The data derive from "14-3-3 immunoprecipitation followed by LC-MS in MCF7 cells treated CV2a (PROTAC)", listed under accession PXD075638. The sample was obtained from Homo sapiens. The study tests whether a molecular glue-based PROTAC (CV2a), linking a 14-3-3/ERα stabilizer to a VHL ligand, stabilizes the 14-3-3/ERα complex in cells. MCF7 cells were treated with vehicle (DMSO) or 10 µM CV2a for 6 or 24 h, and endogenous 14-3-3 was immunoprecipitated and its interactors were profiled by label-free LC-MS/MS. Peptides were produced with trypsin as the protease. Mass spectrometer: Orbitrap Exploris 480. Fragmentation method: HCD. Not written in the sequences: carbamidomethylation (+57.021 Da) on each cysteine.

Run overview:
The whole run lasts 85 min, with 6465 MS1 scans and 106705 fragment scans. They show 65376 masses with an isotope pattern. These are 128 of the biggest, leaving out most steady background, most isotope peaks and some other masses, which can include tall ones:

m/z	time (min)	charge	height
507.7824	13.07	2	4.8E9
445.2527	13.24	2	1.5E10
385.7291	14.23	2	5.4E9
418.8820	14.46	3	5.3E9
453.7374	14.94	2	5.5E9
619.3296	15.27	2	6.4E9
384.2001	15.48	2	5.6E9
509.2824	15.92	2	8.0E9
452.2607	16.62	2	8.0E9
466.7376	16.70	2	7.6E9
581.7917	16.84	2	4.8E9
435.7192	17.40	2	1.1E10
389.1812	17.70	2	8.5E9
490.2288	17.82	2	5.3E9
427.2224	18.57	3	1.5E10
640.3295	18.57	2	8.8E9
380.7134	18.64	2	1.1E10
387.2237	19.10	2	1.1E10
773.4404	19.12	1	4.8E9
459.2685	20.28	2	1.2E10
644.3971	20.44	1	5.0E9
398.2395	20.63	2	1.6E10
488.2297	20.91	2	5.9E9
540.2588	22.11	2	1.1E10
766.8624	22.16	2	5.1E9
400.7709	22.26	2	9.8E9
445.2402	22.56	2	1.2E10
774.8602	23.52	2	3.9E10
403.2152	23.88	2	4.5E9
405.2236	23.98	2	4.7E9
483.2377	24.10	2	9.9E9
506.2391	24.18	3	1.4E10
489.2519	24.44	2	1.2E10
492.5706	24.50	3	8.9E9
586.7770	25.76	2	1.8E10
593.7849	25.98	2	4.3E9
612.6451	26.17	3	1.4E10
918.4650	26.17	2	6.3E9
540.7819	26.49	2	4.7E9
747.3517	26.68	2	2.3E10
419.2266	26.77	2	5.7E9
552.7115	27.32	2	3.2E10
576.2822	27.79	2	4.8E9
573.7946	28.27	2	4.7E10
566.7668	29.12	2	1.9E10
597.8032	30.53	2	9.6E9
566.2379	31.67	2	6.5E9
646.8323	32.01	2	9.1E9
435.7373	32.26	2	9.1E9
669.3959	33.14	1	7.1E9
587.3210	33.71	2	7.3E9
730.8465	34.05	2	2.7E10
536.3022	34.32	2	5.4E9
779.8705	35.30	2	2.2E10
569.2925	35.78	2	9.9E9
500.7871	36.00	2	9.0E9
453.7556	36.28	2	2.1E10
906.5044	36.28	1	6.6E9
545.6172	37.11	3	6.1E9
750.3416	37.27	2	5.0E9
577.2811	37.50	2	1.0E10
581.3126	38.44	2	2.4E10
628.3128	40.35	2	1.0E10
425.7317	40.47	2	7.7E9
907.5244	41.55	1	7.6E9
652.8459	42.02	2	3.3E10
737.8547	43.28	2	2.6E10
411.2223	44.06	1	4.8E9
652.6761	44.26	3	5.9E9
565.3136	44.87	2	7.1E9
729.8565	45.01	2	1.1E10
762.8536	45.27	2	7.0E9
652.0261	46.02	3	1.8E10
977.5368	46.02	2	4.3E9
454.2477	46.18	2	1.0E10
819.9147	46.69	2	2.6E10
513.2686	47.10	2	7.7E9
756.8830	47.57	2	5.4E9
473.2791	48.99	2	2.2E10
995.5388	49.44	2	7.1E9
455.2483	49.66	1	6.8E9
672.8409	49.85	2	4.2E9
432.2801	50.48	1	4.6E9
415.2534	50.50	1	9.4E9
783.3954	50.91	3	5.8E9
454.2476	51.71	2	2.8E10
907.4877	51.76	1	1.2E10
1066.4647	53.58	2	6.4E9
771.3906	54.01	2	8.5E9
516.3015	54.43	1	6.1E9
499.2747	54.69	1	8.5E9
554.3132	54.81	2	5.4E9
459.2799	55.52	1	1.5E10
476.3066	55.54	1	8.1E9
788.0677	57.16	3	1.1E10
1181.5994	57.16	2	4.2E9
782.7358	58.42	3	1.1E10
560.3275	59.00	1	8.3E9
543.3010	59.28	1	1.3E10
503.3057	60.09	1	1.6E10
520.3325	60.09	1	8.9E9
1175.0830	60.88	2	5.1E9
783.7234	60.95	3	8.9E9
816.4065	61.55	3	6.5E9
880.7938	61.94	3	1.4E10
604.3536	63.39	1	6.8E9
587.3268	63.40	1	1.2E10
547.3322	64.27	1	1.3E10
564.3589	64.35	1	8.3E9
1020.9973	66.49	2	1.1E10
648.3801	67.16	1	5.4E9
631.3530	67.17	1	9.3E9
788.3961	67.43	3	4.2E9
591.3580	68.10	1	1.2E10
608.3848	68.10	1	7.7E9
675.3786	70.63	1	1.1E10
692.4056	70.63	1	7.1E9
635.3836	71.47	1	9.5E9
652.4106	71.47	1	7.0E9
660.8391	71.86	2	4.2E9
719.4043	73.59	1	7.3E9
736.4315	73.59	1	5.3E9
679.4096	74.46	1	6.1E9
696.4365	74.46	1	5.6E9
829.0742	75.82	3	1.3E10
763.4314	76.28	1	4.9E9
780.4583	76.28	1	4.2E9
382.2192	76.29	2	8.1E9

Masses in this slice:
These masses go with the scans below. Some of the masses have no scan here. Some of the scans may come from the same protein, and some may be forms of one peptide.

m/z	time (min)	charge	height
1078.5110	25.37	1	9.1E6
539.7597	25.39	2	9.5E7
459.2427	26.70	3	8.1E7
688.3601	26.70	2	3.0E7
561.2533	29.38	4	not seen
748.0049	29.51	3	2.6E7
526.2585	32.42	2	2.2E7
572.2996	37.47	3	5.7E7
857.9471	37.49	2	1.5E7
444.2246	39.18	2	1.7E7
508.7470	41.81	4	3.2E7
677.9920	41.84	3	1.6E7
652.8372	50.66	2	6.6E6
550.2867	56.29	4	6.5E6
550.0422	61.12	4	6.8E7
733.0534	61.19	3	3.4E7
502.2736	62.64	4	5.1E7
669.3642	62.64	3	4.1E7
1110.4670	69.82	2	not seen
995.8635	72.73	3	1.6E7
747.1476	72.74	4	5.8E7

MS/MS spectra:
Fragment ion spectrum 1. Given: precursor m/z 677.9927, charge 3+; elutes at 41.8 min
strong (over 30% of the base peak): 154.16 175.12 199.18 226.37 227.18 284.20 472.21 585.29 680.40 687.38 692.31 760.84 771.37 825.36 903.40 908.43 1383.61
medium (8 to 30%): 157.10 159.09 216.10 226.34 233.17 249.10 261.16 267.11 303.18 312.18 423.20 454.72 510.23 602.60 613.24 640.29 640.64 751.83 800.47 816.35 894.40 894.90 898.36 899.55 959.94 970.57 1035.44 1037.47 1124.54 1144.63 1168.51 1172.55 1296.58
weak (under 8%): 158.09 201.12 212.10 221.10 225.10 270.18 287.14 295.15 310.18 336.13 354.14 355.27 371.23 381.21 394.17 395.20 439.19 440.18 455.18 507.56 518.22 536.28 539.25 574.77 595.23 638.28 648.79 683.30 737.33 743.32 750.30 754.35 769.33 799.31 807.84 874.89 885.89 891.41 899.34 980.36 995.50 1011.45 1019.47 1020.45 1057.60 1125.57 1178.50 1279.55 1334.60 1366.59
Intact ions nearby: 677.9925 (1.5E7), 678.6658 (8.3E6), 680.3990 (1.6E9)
Peak annotations:
y1	175.12
y2	312.18
y3	472.21
y4	585.29
y5	771.37
y6	908.43
y6^2+	454.72
y7	1037.47
y8	1168.51
y9	1296.58
y9^2+	648.79
y10	1383.61
y10^2+	692.31
y11^2+	760.84
y12^2+	825.36
y13^2+	874.89
y14^2+	903.40
y14^3+	602.60
y15^2+	959.94
b2	227.18
b3	284.20
b9	995.50
b10	1124.54
y1-NH3	158.09
y2-NH3	295.15
y3-NH3	455.18
y5-NH3	754.35
y6-NH3	891.41
y7-H2O	1019.47
y7-NH3	1020.45
y7-H2O^2+	510.23
y9-NH3	1279.55
y10-NH3	1366.59
y10-H2O^2+	683.30
y11-H2O^2+	751.83
y12-H2O^2+	816.35
y14-H2O^2+	894.40
y14-NH3^2+	894.90
a2	199.18
internal GV	157.10
internal SQ	216.10
internal HS	225.10
internal EH-H2O	249.10
internal EH	267.11
internal LGV	270.18
internal EHS-H2O	336.13
internal EHS	354.14
internal GVEH	423.20
imm W	159.09
Peptide: LLGVEHSQMEHWLCHR
Confidence in the match: 99%

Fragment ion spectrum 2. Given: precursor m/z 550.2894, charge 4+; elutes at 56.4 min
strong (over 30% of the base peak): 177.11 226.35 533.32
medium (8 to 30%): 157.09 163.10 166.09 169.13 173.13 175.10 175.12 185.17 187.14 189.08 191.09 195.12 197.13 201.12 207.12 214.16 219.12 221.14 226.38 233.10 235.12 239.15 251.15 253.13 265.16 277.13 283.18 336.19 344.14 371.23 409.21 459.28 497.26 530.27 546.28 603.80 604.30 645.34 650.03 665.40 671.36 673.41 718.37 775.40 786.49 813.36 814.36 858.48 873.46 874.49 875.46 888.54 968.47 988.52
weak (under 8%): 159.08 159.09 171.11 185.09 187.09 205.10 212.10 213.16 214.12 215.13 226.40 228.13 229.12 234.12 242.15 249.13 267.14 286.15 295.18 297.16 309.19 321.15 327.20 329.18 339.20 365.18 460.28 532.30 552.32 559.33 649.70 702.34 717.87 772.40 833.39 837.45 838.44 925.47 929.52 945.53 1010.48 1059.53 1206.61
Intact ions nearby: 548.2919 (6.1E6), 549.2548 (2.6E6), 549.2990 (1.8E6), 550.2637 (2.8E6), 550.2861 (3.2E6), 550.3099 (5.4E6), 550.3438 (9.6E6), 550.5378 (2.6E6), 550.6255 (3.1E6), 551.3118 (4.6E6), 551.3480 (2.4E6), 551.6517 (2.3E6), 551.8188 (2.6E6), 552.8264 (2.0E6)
Peak annotations:
y1	175.12
y5	671.36
y5^2+	336.19
y6	772.40
y7	873.46
y9	1059.53
y9^2+	530.27
b5	552.32
b6	665.40
b8	925.47
Peptide: TSLHLLMETLN[Deamidated]ATTPHYVR
Confidence in the match: 85%

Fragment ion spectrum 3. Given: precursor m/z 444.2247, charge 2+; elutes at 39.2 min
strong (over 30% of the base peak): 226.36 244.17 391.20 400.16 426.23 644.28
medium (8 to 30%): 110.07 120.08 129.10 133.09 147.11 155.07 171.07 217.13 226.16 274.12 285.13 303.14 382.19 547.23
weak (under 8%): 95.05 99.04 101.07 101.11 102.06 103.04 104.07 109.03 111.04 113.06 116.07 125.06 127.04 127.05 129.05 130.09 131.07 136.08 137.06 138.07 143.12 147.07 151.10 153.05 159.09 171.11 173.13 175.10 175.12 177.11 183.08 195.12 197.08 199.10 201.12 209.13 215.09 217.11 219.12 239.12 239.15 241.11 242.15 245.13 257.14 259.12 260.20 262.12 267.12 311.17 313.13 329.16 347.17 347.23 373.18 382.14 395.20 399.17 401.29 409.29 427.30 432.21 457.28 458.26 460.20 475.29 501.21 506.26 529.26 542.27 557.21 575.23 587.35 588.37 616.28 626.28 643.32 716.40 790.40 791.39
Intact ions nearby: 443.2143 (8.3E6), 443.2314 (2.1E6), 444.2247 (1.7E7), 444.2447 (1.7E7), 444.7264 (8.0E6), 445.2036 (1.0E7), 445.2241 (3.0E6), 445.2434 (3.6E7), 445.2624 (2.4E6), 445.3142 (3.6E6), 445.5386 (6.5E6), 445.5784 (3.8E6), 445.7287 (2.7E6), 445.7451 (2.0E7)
Peak annotations:
y1	147.11
y2	244.17
y4	506.26
y5	643.32
b2	245.13
b3	382.19
b4	529.26
b5	644.28
y1-H2O	129.10
y1-NH3	130.09
y2-H2O	226.16
b5-H2O	626.28
a2	217.13
internal HFD	400.16
internal FHF	432.21
internal FHFD	547.23
imm K	101.11
imm H	110.07
imm F	120.08
Peptide: PFHFDPK
Confidence in the match: 98%

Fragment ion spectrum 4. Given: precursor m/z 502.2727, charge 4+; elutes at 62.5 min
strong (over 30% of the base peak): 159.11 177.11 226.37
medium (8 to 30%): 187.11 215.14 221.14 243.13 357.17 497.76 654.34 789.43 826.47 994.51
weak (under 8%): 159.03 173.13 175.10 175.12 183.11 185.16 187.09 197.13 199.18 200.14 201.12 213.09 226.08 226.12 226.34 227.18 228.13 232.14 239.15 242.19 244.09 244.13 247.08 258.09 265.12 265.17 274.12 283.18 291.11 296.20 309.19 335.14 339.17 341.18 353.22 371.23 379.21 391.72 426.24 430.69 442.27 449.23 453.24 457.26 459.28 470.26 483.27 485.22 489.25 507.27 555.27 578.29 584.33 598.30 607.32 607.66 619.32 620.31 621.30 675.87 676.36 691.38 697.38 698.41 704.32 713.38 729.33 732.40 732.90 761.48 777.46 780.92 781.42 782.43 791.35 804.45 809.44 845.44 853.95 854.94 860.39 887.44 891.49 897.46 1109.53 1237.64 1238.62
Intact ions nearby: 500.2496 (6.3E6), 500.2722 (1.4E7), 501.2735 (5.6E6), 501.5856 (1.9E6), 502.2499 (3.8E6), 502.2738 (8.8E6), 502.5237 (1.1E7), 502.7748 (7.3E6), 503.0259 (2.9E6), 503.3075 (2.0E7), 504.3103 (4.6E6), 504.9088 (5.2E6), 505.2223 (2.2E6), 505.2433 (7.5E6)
Peak annotations:
y1	175.12
y2	232.14
y3	379.21
y4	507.27
y5	654.34
y6	782.43
y6^2+	391.72
y7	897.46
y7^2+	449.23
y8	994.51
y8^2+	497.76
y9	1109.53
y9^2+	555.27
y10	1237.64
y10^2+	619.32
y11^2+	675.87
y12^2+	732.40
y13^2+	789.43
y14^2+	853.95
y15^3+	607.32
b2	187.11
y4-H2O	489.25
y13-NH3^2+	780.92
y14-NH3^2+	845.44
a2	159.11
internal LI-CO	199.18
internal NL-CO	200.14
internal DP	213.09
internal LE-CO	215.14
internal EN-H2O	226.08
internal LI	227.18
internal NL	228.13
internal IK	242.19
internal LE	243.13
internal EN	244.09
internal LENL	470.26
y11^2+ isotope	676.36
y12^2+ isotope	732.90
y13-NH3^2+ isotope	781.42
Peptide: SVLENLIKDPDKFQFGR
Confidence in the match: 99%

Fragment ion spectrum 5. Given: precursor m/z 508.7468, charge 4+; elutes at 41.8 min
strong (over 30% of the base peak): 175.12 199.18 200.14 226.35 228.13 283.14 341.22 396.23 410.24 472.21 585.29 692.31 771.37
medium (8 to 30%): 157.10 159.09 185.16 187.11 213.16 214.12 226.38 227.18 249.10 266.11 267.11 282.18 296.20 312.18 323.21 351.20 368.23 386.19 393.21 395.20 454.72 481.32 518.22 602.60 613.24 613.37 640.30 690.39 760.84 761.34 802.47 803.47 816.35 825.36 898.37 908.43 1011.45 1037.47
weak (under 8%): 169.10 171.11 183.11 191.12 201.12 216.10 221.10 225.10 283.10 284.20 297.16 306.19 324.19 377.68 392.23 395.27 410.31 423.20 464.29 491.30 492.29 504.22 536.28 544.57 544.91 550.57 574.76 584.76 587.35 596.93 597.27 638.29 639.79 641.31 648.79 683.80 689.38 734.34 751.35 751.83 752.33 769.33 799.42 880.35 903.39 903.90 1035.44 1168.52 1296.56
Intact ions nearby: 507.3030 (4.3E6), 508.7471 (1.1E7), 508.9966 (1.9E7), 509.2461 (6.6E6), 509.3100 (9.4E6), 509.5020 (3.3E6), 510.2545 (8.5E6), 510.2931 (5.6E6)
The same neutral mass as scan 1, in a different charge state and at about the same time. Shared peaks include scan 1's y8, y9, y9^2+, y10^2+, y11^2+, y12^2+, y14^2+ and y14^3+.
Peak annotations:
y1	175.12
y2	312.18
y3	472.21
y4	585.29
y5	771.37
y5^2+	386.19
y6	908.43
y6^2+	454.72
y7	1037.47
y8	1168.52
y8^2+	584.76
y9	1296.56
y9^2+	648.79
y10^2+	692.31
y11^2+	760.84
y12^2+	825.36
y12^3+	550.57
y14^2+	903.39
y14^3+	602.60
y15^3+	640.30
b2	227.18
b3	284.20
y5-NH3^2+	377.68
y9-H2O^2+	639.79
y10-NH3^2+	683.80
y11-H2O^2+	751.83
y11-NH3^2+	752.33
y12-H2O^2+	816.35
a2	199.18
internal GVEH	423.20
imm W	159.09
y11^2+ isotope	761.34
Peptide: LLGVEHSQMEHWLCHR
Confidence in the match: 99%

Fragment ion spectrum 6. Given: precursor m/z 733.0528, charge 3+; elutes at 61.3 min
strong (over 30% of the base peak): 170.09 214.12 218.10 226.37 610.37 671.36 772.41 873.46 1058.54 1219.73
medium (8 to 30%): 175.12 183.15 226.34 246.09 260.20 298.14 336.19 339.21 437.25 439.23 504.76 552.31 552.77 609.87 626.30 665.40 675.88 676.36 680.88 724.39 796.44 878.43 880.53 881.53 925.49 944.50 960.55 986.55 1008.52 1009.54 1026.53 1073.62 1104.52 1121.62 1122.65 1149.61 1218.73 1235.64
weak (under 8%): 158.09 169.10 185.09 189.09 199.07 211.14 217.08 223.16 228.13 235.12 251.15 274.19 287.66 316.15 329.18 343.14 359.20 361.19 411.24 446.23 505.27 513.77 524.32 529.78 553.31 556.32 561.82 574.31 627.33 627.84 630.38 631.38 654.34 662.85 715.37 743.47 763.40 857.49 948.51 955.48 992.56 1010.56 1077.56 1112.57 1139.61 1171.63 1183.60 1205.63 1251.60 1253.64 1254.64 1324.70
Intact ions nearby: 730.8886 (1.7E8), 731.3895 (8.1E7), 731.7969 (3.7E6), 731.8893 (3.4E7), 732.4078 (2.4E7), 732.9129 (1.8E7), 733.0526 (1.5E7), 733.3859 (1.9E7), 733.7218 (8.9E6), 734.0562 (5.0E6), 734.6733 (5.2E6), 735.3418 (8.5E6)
Against scan 2, this peptide measures about 0.99 Da lighter. Recurring here: that scan's b5, b6, b8, y1, y5, y5^2+, y6 and y7. Shifted by that mass, divided by the ion's charge: scan 2's y9 to 1058.54, y9^2+ to 529.78.
Peak annotations:
y1	175.12
y2	274.19
y3	437.25
y4	574.31
y4^2+	287.66
y5	671.36
y5^2+	336.19
y6	772.41
y7	873.46
y8	944.50
y9	1058.54
y9^2+	529.78
y10	1171.63
b2	189.09
b4	439.23
b5	552.31
b6	665.40
b7	796.44
b8	925.49
b9	1026.53
b9^2+	513.77
b10	1139.61
b11^2+	627.33
b12	1324.70
b12^2+	662.85
y1-NH3	158.09
y5-NH3	654.34
y11-H2O^2+	627.84
b9-H2O	1008.52
b9-H2O^2+	504.76
b11-H2O	1235.64
a4	411.24
a5	524.32
internal TLN	329.18
Peptide: TSLHLLMETLNATTPHYVR
Confidence in the match: 99%
Looks chimeric with: NMPLQHLLEQIK, 2+, precursor 732.41. Ions: b2 246.09, y2 260.20, b3 343.14, y5 630.38, y7 880.53, y10 1218.73

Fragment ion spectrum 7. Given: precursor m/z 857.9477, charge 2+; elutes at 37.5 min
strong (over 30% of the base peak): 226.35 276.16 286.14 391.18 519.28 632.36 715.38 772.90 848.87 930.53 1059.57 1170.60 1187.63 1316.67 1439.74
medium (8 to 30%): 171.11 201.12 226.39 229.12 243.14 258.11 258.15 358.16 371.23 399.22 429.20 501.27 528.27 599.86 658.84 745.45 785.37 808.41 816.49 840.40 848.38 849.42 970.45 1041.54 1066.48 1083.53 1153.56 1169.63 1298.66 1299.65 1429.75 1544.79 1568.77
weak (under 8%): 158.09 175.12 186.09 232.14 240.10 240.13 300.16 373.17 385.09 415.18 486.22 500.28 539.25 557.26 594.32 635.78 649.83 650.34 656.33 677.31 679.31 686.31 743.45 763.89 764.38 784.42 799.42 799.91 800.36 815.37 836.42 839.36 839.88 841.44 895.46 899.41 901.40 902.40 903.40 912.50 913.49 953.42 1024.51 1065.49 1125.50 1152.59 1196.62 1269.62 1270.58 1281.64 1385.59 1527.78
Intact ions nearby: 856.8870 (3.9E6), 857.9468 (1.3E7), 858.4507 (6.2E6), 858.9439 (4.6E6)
Peak annotations:
y2	276.16
y3	391.18
y4	519.28
y5	632.36
y6	745.45
y8	930.53
y9	1059.57
y10	1187.63
y10^2+	594.32
y11	1316.67
y11^2+	658.84
y12	1429.75
y12^2+	715.38
y13	1544.79
y13^2+	772.90
y14^2+	808.41
b2	171.11
b3	286.14
b4	399.22
b5	528.27
b6	656.33
b7	785.37
b8	899.41
b9	970.45
b10	1083.53
b11	1196.62
b13	1439.74
b14	1568.77
y3-H2O	373.17
y4-H2O	501.27
y10-H2O	1169.63
y10-NH3	1170.60
y11-H2O	1298.66
y11-NH3	1299.65
y11-H2O^2+	649.83
y13-H2O^2+	763.89
y13-NH3^2+	764.38
y14-H2O^2+	799.42
y14-NH3^2+	799.91
b9-NH3	953.42
a3	258.15
a5	500.28
internal NA-CO	158.09
internal NA	186.09
internal DL-CO	201.12
internal DL	229.12
internal EQ-H2O	240.10
internal LE	243.14
internal EQ	258.11
internal ADL	300.16
internal DLE	358.16
internal ADLE	429.20
internal DLEQ	486.22
y11-H2O^2+ isotope	650.34
Peptide: VADLEQENALLKDEK
Confidence in the match: 99%

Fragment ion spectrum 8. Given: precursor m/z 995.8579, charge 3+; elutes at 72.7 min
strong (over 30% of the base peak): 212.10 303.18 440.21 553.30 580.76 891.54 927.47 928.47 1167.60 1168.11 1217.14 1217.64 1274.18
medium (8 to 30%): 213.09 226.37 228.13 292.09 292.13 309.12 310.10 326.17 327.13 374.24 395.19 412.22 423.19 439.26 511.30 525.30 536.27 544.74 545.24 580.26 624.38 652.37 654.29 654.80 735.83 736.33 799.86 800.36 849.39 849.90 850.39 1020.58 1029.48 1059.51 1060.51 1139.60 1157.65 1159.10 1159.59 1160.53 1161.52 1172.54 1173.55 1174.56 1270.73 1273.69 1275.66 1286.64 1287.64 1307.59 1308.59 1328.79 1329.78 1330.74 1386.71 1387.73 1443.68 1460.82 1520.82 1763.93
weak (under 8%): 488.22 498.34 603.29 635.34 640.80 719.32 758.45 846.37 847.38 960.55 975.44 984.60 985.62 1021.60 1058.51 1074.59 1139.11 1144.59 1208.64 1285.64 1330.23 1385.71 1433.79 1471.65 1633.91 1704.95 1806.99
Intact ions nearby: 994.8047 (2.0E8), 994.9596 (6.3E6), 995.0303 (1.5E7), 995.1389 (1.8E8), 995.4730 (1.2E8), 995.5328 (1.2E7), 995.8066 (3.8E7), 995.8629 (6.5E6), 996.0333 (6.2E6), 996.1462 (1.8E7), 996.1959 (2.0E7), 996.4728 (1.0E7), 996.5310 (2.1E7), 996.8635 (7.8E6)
Peak annotations:
y3	374.24
y4	511.30
y5	624.38
y8	891.54
y9	1020.58
y10	1157.65
y11	1270.73
y12	1433.79
y13	1520.82
y14	1633.91
y15	1704.95
y19^2+	1074.59
y20^2+	1139.11
y21^2+	1167.60
y22^2+	1217.14
y23^2+	1273.69
y24^2+	1330.23
y25^2+	1387.73
b2	212.10
b3	327.13
b4	440.21
b5	553.30
b6	652.37
y21-NH3^2+	1159.10
y22-NH3^2+	1208.64
b3-H2O	309.12
b3-NH3	310.10
b4-NH3	423.19
b5-NH3	536.27
b6-NH3	635.34
a4	412.22
a5	525.30
internal PDI	326.17
y20^2+ isotope	1139.60
y21^2+ isotope	1168.11
y22^2+ isotope	1217.64
y23^2+ isotope	1274.18
y24^2+ isotope	1330.74
Peptide: NPDILVGENDLTALSYLHEPAVLHNLK
Confidence in the match: 99%

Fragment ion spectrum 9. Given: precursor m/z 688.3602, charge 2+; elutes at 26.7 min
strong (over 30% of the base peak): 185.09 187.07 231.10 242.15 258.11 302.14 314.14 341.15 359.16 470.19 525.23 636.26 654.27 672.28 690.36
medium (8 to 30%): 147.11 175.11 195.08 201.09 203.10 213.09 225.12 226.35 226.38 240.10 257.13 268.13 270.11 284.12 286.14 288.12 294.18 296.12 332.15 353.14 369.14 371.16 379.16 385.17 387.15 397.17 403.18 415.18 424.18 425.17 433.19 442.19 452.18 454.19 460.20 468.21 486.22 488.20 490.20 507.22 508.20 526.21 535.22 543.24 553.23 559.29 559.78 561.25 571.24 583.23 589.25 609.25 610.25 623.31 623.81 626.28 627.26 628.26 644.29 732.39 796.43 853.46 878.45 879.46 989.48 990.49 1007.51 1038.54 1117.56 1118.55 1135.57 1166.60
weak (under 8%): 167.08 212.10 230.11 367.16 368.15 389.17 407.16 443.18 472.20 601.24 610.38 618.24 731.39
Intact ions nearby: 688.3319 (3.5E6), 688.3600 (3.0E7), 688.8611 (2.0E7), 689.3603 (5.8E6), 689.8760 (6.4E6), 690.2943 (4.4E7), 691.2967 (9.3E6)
Peak annotations:
y1	147.11
y2	294.18
y6	731.39
y7	878.45
b2	242.15
y8-NH3	989.48
y9-NH3	1117.56
y10-NH3^2+	623.31
b2-NH3	225.12
Peptide: LQQQFNSHVFK
Confidence in the match: 90%

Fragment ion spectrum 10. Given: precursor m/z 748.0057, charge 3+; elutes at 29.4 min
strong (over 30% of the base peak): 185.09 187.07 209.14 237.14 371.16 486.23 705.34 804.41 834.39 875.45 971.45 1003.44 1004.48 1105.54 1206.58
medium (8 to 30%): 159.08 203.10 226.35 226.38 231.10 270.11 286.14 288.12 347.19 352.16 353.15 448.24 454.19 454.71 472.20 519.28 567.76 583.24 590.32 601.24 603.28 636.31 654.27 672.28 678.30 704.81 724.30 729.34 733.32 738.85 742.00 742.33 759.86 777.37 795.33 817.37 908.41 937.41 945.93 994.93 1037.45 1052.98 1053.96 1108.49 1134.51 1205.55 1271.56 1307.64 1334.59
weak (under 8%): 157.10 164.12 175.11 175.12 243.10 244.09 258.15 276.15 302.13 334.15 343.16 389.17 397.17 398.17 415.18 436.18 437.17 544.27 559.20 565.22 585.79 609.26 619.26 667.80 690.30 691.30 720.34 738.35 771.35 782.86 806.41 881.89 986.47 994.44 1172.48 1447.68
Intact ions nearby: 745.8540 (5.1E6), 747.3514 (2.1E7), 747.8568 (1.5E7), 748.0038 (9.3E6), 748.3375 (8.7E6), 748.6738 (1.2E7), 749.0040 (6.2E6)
Peak annotations:
y1	175.12
y5	678.30
y6	777.37
y7	834.39
y8	971.45
y8^2+	486.23
y9	1134.51
y9^2+	567.76
y10	1205.55
y10^2+	603.28
y11	1334.59
y11^2+	667.80
y12	1447.68
y13^2+	759.86
y14^2+	817.37
y15^2+	881.89
y16^2+	945.93
y17^2+	1003.44
y18^2+	1052.98
b2	237.14
b3	352.16
b5	609.26
b6	724.30
b7	795.33
b7^2+	398.17
b8	908.41
b8^2+	454.71
b9	1037.45
b10	1108.49
b11	1271.56
b12^2+	704.81
b13^2+	733.32
b14^2+	782.86
y16-NH3^2+	937.41
y17-H2O^2+	994.44
y17-NH3^2+	994.93
b3-H2O	334.15
b7-H2O^2+	389.17
a2	209.14
precursor-H2O^3+	742.00
precursor-NH3^3+	742.33
internal GV	157.10
internal DQ	244.09
internal VDQ	343.16
internal VDQE	472.20
Peptide: HVDQEDAIEAYHGVCQTNR
Confidence in the match: 99%
Looks chimeric with: GETTTEAVDAATAEK, 2+, precursor 747.35. Ions: b2 187.07, y2 276.15, b3 288.12, y3 347.19, y4 448.24, y5 519.28, y6 590.32, y7 705.34, y8 804.41, y9 875.45, y11 1105.54, y13 1307.64

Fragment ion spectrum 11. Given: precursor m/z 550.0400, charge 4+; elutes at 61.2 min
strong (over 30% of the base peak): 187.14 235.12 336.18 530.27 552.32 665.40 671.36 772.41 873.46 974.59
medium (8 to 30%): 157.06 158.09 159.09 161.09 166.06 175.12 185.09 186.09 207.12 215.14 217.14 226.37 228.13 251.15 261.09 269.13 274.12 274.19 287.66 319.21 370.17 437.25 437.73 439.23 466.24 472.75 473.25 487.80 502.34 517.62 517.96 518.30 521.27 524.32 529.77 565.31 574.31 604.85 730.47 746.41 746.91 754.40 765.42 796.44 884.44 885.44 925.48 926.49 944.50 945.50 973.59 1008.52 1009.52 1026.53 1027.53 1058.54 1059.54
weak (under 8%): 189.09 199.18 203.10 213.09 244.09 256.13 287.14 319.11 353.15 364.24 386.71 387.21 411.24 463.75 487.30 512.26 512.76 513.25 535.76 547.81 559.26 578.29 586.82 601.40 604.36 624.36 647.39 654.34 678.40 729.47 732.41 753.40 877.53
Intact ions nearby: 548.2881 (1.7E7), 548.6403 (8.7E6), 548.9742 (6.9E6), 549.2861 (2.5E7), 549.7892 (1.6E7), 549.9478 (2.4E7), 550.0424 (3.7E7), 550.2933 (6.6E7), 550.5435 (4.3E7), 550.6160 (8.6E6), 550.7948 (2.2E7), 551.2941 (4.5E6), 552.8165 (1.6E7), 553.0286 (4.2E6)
Same neutral mass as scan 6, at another charge and at about the same time. Recurring here: scan 6's y4^2+, y5, y5^2+, y6, y7, y8, y9 and y9^2+.
Peak annotations:
y1	175.12
y2	274.19
y3	437.25
y4	574.31
y4^2+	287.66
y5	671.36
y5^2+	336.18
y6	772.41
y6^2+	386.71
y7	873.46
y8	944.50
y8^2+	472.75
y9	1058.54
y9^2+	529.77
b2	189.09
b4	439.23
b5	552.32
b6	665.40
b7	796.44
b8	925.48
b9	1026.53
y1-NH3	158.09
y6-H2O	754.40
y8-H2O	926.49
y8-H2O^2+	463.75
y9-NH3^2+	521.27
b6-H2O	647.39
b9-H2O	1008.52
a2	161.09
a4	411.24
a5	524.32
internal TT-H2O	185.09
internal NA	186.09
internal TL-CO	187.14
internal TT	203.10
internal PH-CO	207.12
internal TL	215.14
internal LN	228.13
internal PH	235.12
internal LH	251.15
internal ME	261.09
internal NAT-H2O	269.13
internal NAT	287.14
y8^2+ isotope	473.25
y8 isotope	945.50
b9-H2O isotope	1009.52
y9 isotope	1059.54
Peptide: TSLHLLMETLNATTPHYVR
Confidence in the match: 99%

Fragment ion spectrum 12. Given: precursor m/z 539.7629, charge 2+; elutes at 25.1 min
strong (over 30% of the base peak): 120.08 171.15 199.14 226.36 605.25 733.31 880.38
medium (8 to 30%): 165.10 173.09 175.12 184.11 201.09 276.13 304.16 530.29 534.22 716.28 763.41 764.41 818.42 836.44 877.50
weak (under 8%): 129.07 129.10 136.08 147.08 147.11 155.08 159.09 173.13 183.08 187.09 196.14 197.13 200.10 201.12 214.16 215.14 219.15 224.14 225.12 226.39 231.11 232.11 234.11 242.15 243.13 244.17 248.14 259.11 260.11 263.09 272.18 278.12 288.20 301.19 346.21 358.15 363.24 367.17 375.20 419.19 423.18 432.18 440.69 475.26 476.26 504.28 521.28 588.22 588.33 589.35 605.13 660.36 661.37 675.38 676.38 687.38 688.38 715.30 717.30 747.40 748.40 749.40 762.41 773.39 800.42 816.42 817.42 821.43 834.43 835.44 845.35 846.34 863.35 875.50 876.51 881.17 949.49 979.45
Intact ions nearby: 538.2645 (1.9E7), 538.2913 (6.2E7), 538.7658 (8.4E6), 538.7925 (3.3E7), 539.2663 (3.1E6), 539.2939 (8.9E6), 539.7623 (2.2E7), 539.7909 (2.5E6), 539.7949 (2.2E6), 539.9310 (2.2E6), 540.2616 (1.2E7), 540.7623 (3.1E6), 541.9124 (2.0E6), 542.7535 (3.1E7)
Peak annotations:
y1	175.12
y2	304.16
y3	419.19
y4	534.22
y5	605.25
y6	733.31
y7	880.38
y7^2+	440.69
y8	979.45
b2	199.14
b3	346.21
y6-H2O	715.30
y6-NH3	716.28
y6-H2O^2+	358.15
y7-NH3	863.35
y7-NH3^2+	432.18
a2	171.15
internal QA	200.10
internal FQ-CO	248.14
internal FQ	276.13
internal VFQ	375.20
imm F	120.08
Peptide: VVFQADDER
Confidence in the match: 99%

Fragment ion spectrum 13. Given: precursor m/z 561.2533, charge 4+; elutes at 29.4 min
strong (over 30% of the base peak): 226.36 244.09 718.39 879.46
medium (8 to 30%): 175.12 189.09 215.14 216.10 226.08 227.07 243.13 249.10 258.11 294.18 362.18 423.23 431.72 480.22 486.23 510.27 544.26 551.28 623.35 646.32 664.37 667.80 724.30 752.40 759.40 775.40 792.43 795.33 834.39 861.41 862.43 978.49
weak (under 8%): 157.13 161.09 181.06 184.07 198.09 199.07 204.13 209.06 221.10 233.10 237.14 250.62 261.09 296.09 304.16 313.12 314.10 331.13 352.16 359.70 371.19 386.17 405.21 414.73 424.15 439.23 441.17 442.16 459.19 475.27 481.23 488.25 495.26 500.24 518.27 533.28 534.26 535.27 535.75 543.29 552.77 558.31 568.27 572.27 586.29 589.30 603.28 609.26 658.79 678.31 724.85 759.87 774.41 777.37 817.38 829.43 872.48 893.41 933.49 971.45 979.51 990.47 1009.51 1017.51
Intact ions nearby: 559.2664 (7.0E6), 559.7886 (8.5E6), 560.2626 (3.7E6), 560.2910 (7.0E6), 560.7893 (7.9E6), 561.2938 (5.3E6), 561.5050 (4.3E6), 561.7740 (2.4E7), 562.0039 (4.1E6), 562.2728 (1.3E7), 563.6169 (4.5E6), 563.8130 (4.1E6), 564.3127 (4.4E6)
The same neutral mass as scan 10, at another charge and at about the same time. Shared peaks include that scan's y6, y7, y8, y8^2+, y10^2+, y11^2+, y13^2+ and y14^2+.
Peak annotations:
y1	175.12
y4	518.27
y5	678.31
y6	777.37
y7	834.39
y8	971.45
y8^2+	486.23
y10^2+	603.28
y11^2+	667.80
y13^2+	759.87
y14^2+	817.38
b2	237.14
b3	352.16
b4	480.22
b5	609.26
b6	724.30
b7	795.33
y11-H2O^2+	658.79
Peptide: HVDQEDAIEAYHGVCQTNR
Confidence in the match: 99%
Looks chimeric with: LEQEIATYR, 2+, precursor 561.79. Ions: b2 243.13, b3 371.19, y3 439.23, b4 500.24, y4 510.27, y5 623.35, y6 752.40

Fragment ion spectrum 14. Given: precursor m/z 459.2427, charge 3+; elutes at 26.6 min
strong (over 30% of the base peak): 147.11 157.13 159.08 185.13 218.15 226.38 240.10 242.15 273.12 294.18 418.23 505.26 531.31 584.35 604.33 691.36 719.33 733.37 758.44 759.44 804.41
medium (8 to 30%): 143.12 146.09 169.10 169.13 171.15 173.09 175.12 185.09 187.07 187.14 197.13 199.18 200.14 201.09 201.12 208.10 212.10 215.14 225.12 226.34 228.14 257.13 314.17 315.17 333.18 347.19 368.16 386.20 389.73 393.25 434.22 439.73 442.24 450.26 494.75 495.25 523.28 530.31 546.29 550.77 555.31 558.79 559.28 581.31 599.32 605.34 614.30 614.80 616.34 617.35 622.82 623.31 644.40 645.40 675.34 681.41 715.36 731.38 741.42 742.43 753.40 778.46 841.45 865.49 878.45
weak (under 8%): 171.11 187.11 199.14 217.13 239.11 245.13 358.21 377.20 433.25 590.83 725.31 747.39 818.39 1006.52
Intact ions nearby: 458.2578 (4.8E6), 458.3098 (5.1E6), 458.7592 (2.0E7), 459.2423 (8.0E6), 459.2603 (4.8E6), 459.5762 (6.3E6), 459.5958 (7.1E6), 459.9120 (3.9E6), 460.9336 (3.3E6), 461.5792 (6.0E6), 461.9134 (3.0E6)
The same neutral mass as scan 9, at another charge and at about the same time. The peaks in common include scan 9's b2, y1, y2, y6 and y7.
Peak annotations:
y1	147.11
y2	294.18
y3	393.25
y3^2+	197.13
y4	530.31
y5	617.35
y6	731.38
y7	878.45
y7^2+	439.73
b2	242.15
y8-H2O^2+	494.75
y9-H2O^2+	558.79
y10-H2O^2+	622.82
y10-NH3^2+	623.31
b2-NH3	225.12
y9-H2O^2+ isotope	559.28
Peptide: LQQQFNSHVFK
Confidence in the match: 99%

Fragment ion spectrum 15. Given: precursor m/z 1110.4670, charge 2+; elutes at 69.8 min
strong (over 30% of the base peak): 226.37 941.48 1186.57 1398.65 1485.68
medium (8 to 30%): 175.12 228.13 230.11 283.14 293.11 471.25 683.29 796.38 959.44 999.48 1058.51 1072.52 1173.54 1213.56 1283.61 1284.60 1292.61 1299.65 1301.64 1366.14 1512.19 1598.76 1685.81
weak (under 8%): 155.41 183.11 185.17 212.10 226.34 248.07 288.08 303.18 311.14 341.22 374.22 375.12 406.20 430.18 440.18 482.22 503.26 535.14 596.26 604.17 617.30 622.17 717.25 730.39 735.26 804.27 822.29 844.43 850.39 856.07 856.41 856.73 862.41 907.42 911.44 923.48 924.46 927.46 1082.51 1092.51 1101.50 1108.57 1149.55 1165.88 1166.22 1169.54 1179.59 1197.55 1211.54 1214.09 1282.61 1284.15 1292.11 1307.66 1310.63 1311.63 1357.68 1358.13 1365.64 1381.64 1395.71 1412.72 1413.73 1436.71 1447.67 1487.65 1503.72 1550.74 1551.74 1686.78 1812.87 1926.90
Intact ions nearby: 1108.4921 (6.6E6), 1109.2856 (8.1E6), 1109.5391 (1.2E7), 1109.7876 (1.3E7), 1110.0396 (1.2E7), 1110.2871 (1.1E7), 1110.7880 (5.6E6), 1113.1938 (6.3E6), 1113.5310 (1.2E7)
Peak annotations:
y1	175.12
y3	482.22
y4	596.26
y5	683.29
y6	796.38
y7	959.44
y8	1058.51
y9	1173.54
y11	1398.65
y12	1485.68
y13	1598.76
y14	1685.81
b3	288.08
b4	375.12
b5	535.14
b6	622.17
b7	735.26
b8	822.29
y11-NH3	1381.64
b6-H2O	604.17
b7-H2O	717.25
b8-H2O	804.27
Peptide: DGDSCSISPQDVYLSNFCR
Confidence in the match: 99%

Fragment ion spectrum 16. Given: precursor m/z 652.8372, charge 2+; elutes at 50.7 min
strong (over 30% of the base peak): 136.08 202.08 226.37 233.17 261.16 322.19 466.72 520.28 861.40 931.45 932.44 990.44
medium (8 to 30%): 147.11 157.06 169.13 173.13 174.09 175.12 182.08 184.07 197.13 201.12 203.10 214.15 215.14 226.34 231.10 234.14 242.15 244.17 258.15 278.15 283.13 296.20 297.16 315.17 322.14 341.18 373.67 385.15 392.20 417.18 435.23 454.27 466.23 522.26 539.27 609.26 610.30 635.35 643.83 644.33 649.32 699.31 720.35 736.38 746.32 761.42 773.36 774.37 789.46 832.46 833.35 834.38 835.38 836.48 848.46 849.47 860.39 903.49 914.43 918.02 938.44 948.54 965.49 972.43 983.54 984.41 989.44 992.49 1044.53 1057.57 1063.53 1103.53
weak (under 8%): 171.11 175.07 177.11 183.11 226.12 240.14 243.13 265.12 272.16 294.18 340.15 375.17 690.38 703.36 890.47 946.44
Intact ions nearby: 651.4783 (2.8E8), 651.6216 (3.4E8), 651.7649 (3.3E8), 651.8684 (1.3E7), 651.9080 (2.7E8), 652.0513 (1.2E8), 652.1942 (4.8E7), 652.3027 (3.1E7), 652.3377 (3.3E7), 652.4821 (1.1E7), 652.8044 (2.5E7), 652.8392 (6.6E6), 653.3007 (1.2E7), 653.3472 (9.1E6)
Peak annotations:
y1	147.11
y2	294.18
y4	520.28
y6	690.38
y7	761.42
y8	832.46
y9	903.49
y10	1063.53
b2	242.15
b3-NH3	385.15
a2	214.15
precursor-H2O^2+	643.83
precursor-NH3^2+	644.33
Peptide: QLCAAAGLPEFK
Confidence in the match: 90%

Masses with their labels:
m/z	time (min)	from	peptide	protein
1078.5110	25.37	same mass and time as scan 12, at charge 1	VVFQADDER	MYO5B
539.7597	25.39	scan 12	VVFQADDER	MYO5B
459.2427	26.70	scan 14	LQQQFNSHVFK	MYO5B
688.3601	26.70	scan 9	LQQQFNSHVFK	MYO5B
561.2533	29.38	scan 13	HVDQEDAIEAYHGVCQTNR	a variant or close relative of MYO5B
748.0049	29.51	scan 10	HVDQEDAIEAYHGVCQTNR	a variant or close relative of MYO5B
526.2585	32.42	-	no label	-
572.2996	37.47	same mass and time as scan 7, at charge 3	VADLEQENALLKDEK	MYO5B
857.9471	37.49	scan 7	VADLEQENALLKDEK	MYO5B
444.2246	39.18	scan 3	PFHFDPK	MYO5B
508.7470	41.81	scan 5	LLGVEHSQMEHWLCHR	MYO5B
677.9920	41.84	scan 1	LLGVEHSQMEHWLCHR	MYO5B
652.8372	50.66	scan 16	QLCAAAGLPEFK	MYO5B
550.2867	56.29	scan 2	TSLHLLMETLN[Deamidated]ATTPHYVR	MYO5B
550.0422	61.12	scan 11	TSLHLLMETLNATTPHYVR	MYO5B
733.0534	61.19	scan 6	TSLHLLMETLNATTPHYVR	MYO5B
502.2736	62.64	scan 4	SVLENLIKDPDKFQFGR	MYO5B
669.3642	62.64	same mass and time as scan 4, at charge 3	SVLENLIKDPDKFQFGR	MYO5B
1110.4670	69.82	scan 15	DGDSCSISPQDVYLSNFCR	MYO5B
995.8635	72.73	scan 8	NPDILVGENDLTALSYLHEPAVLHNLK	MYO5B
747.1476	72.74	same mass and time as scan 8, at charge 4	NPDILVGENDLTALSYLHEPAVLHNLK	MYO5B

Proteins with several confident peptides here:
- Scans 1, 2, 3, 4, 5, 6, 7, 8, 9, 10, 11, 12, 13, 14, 15 and 16: 11 peptides of Unconventional myosin-Vb (MYO5B, Q9ULV0) or of its close relatives.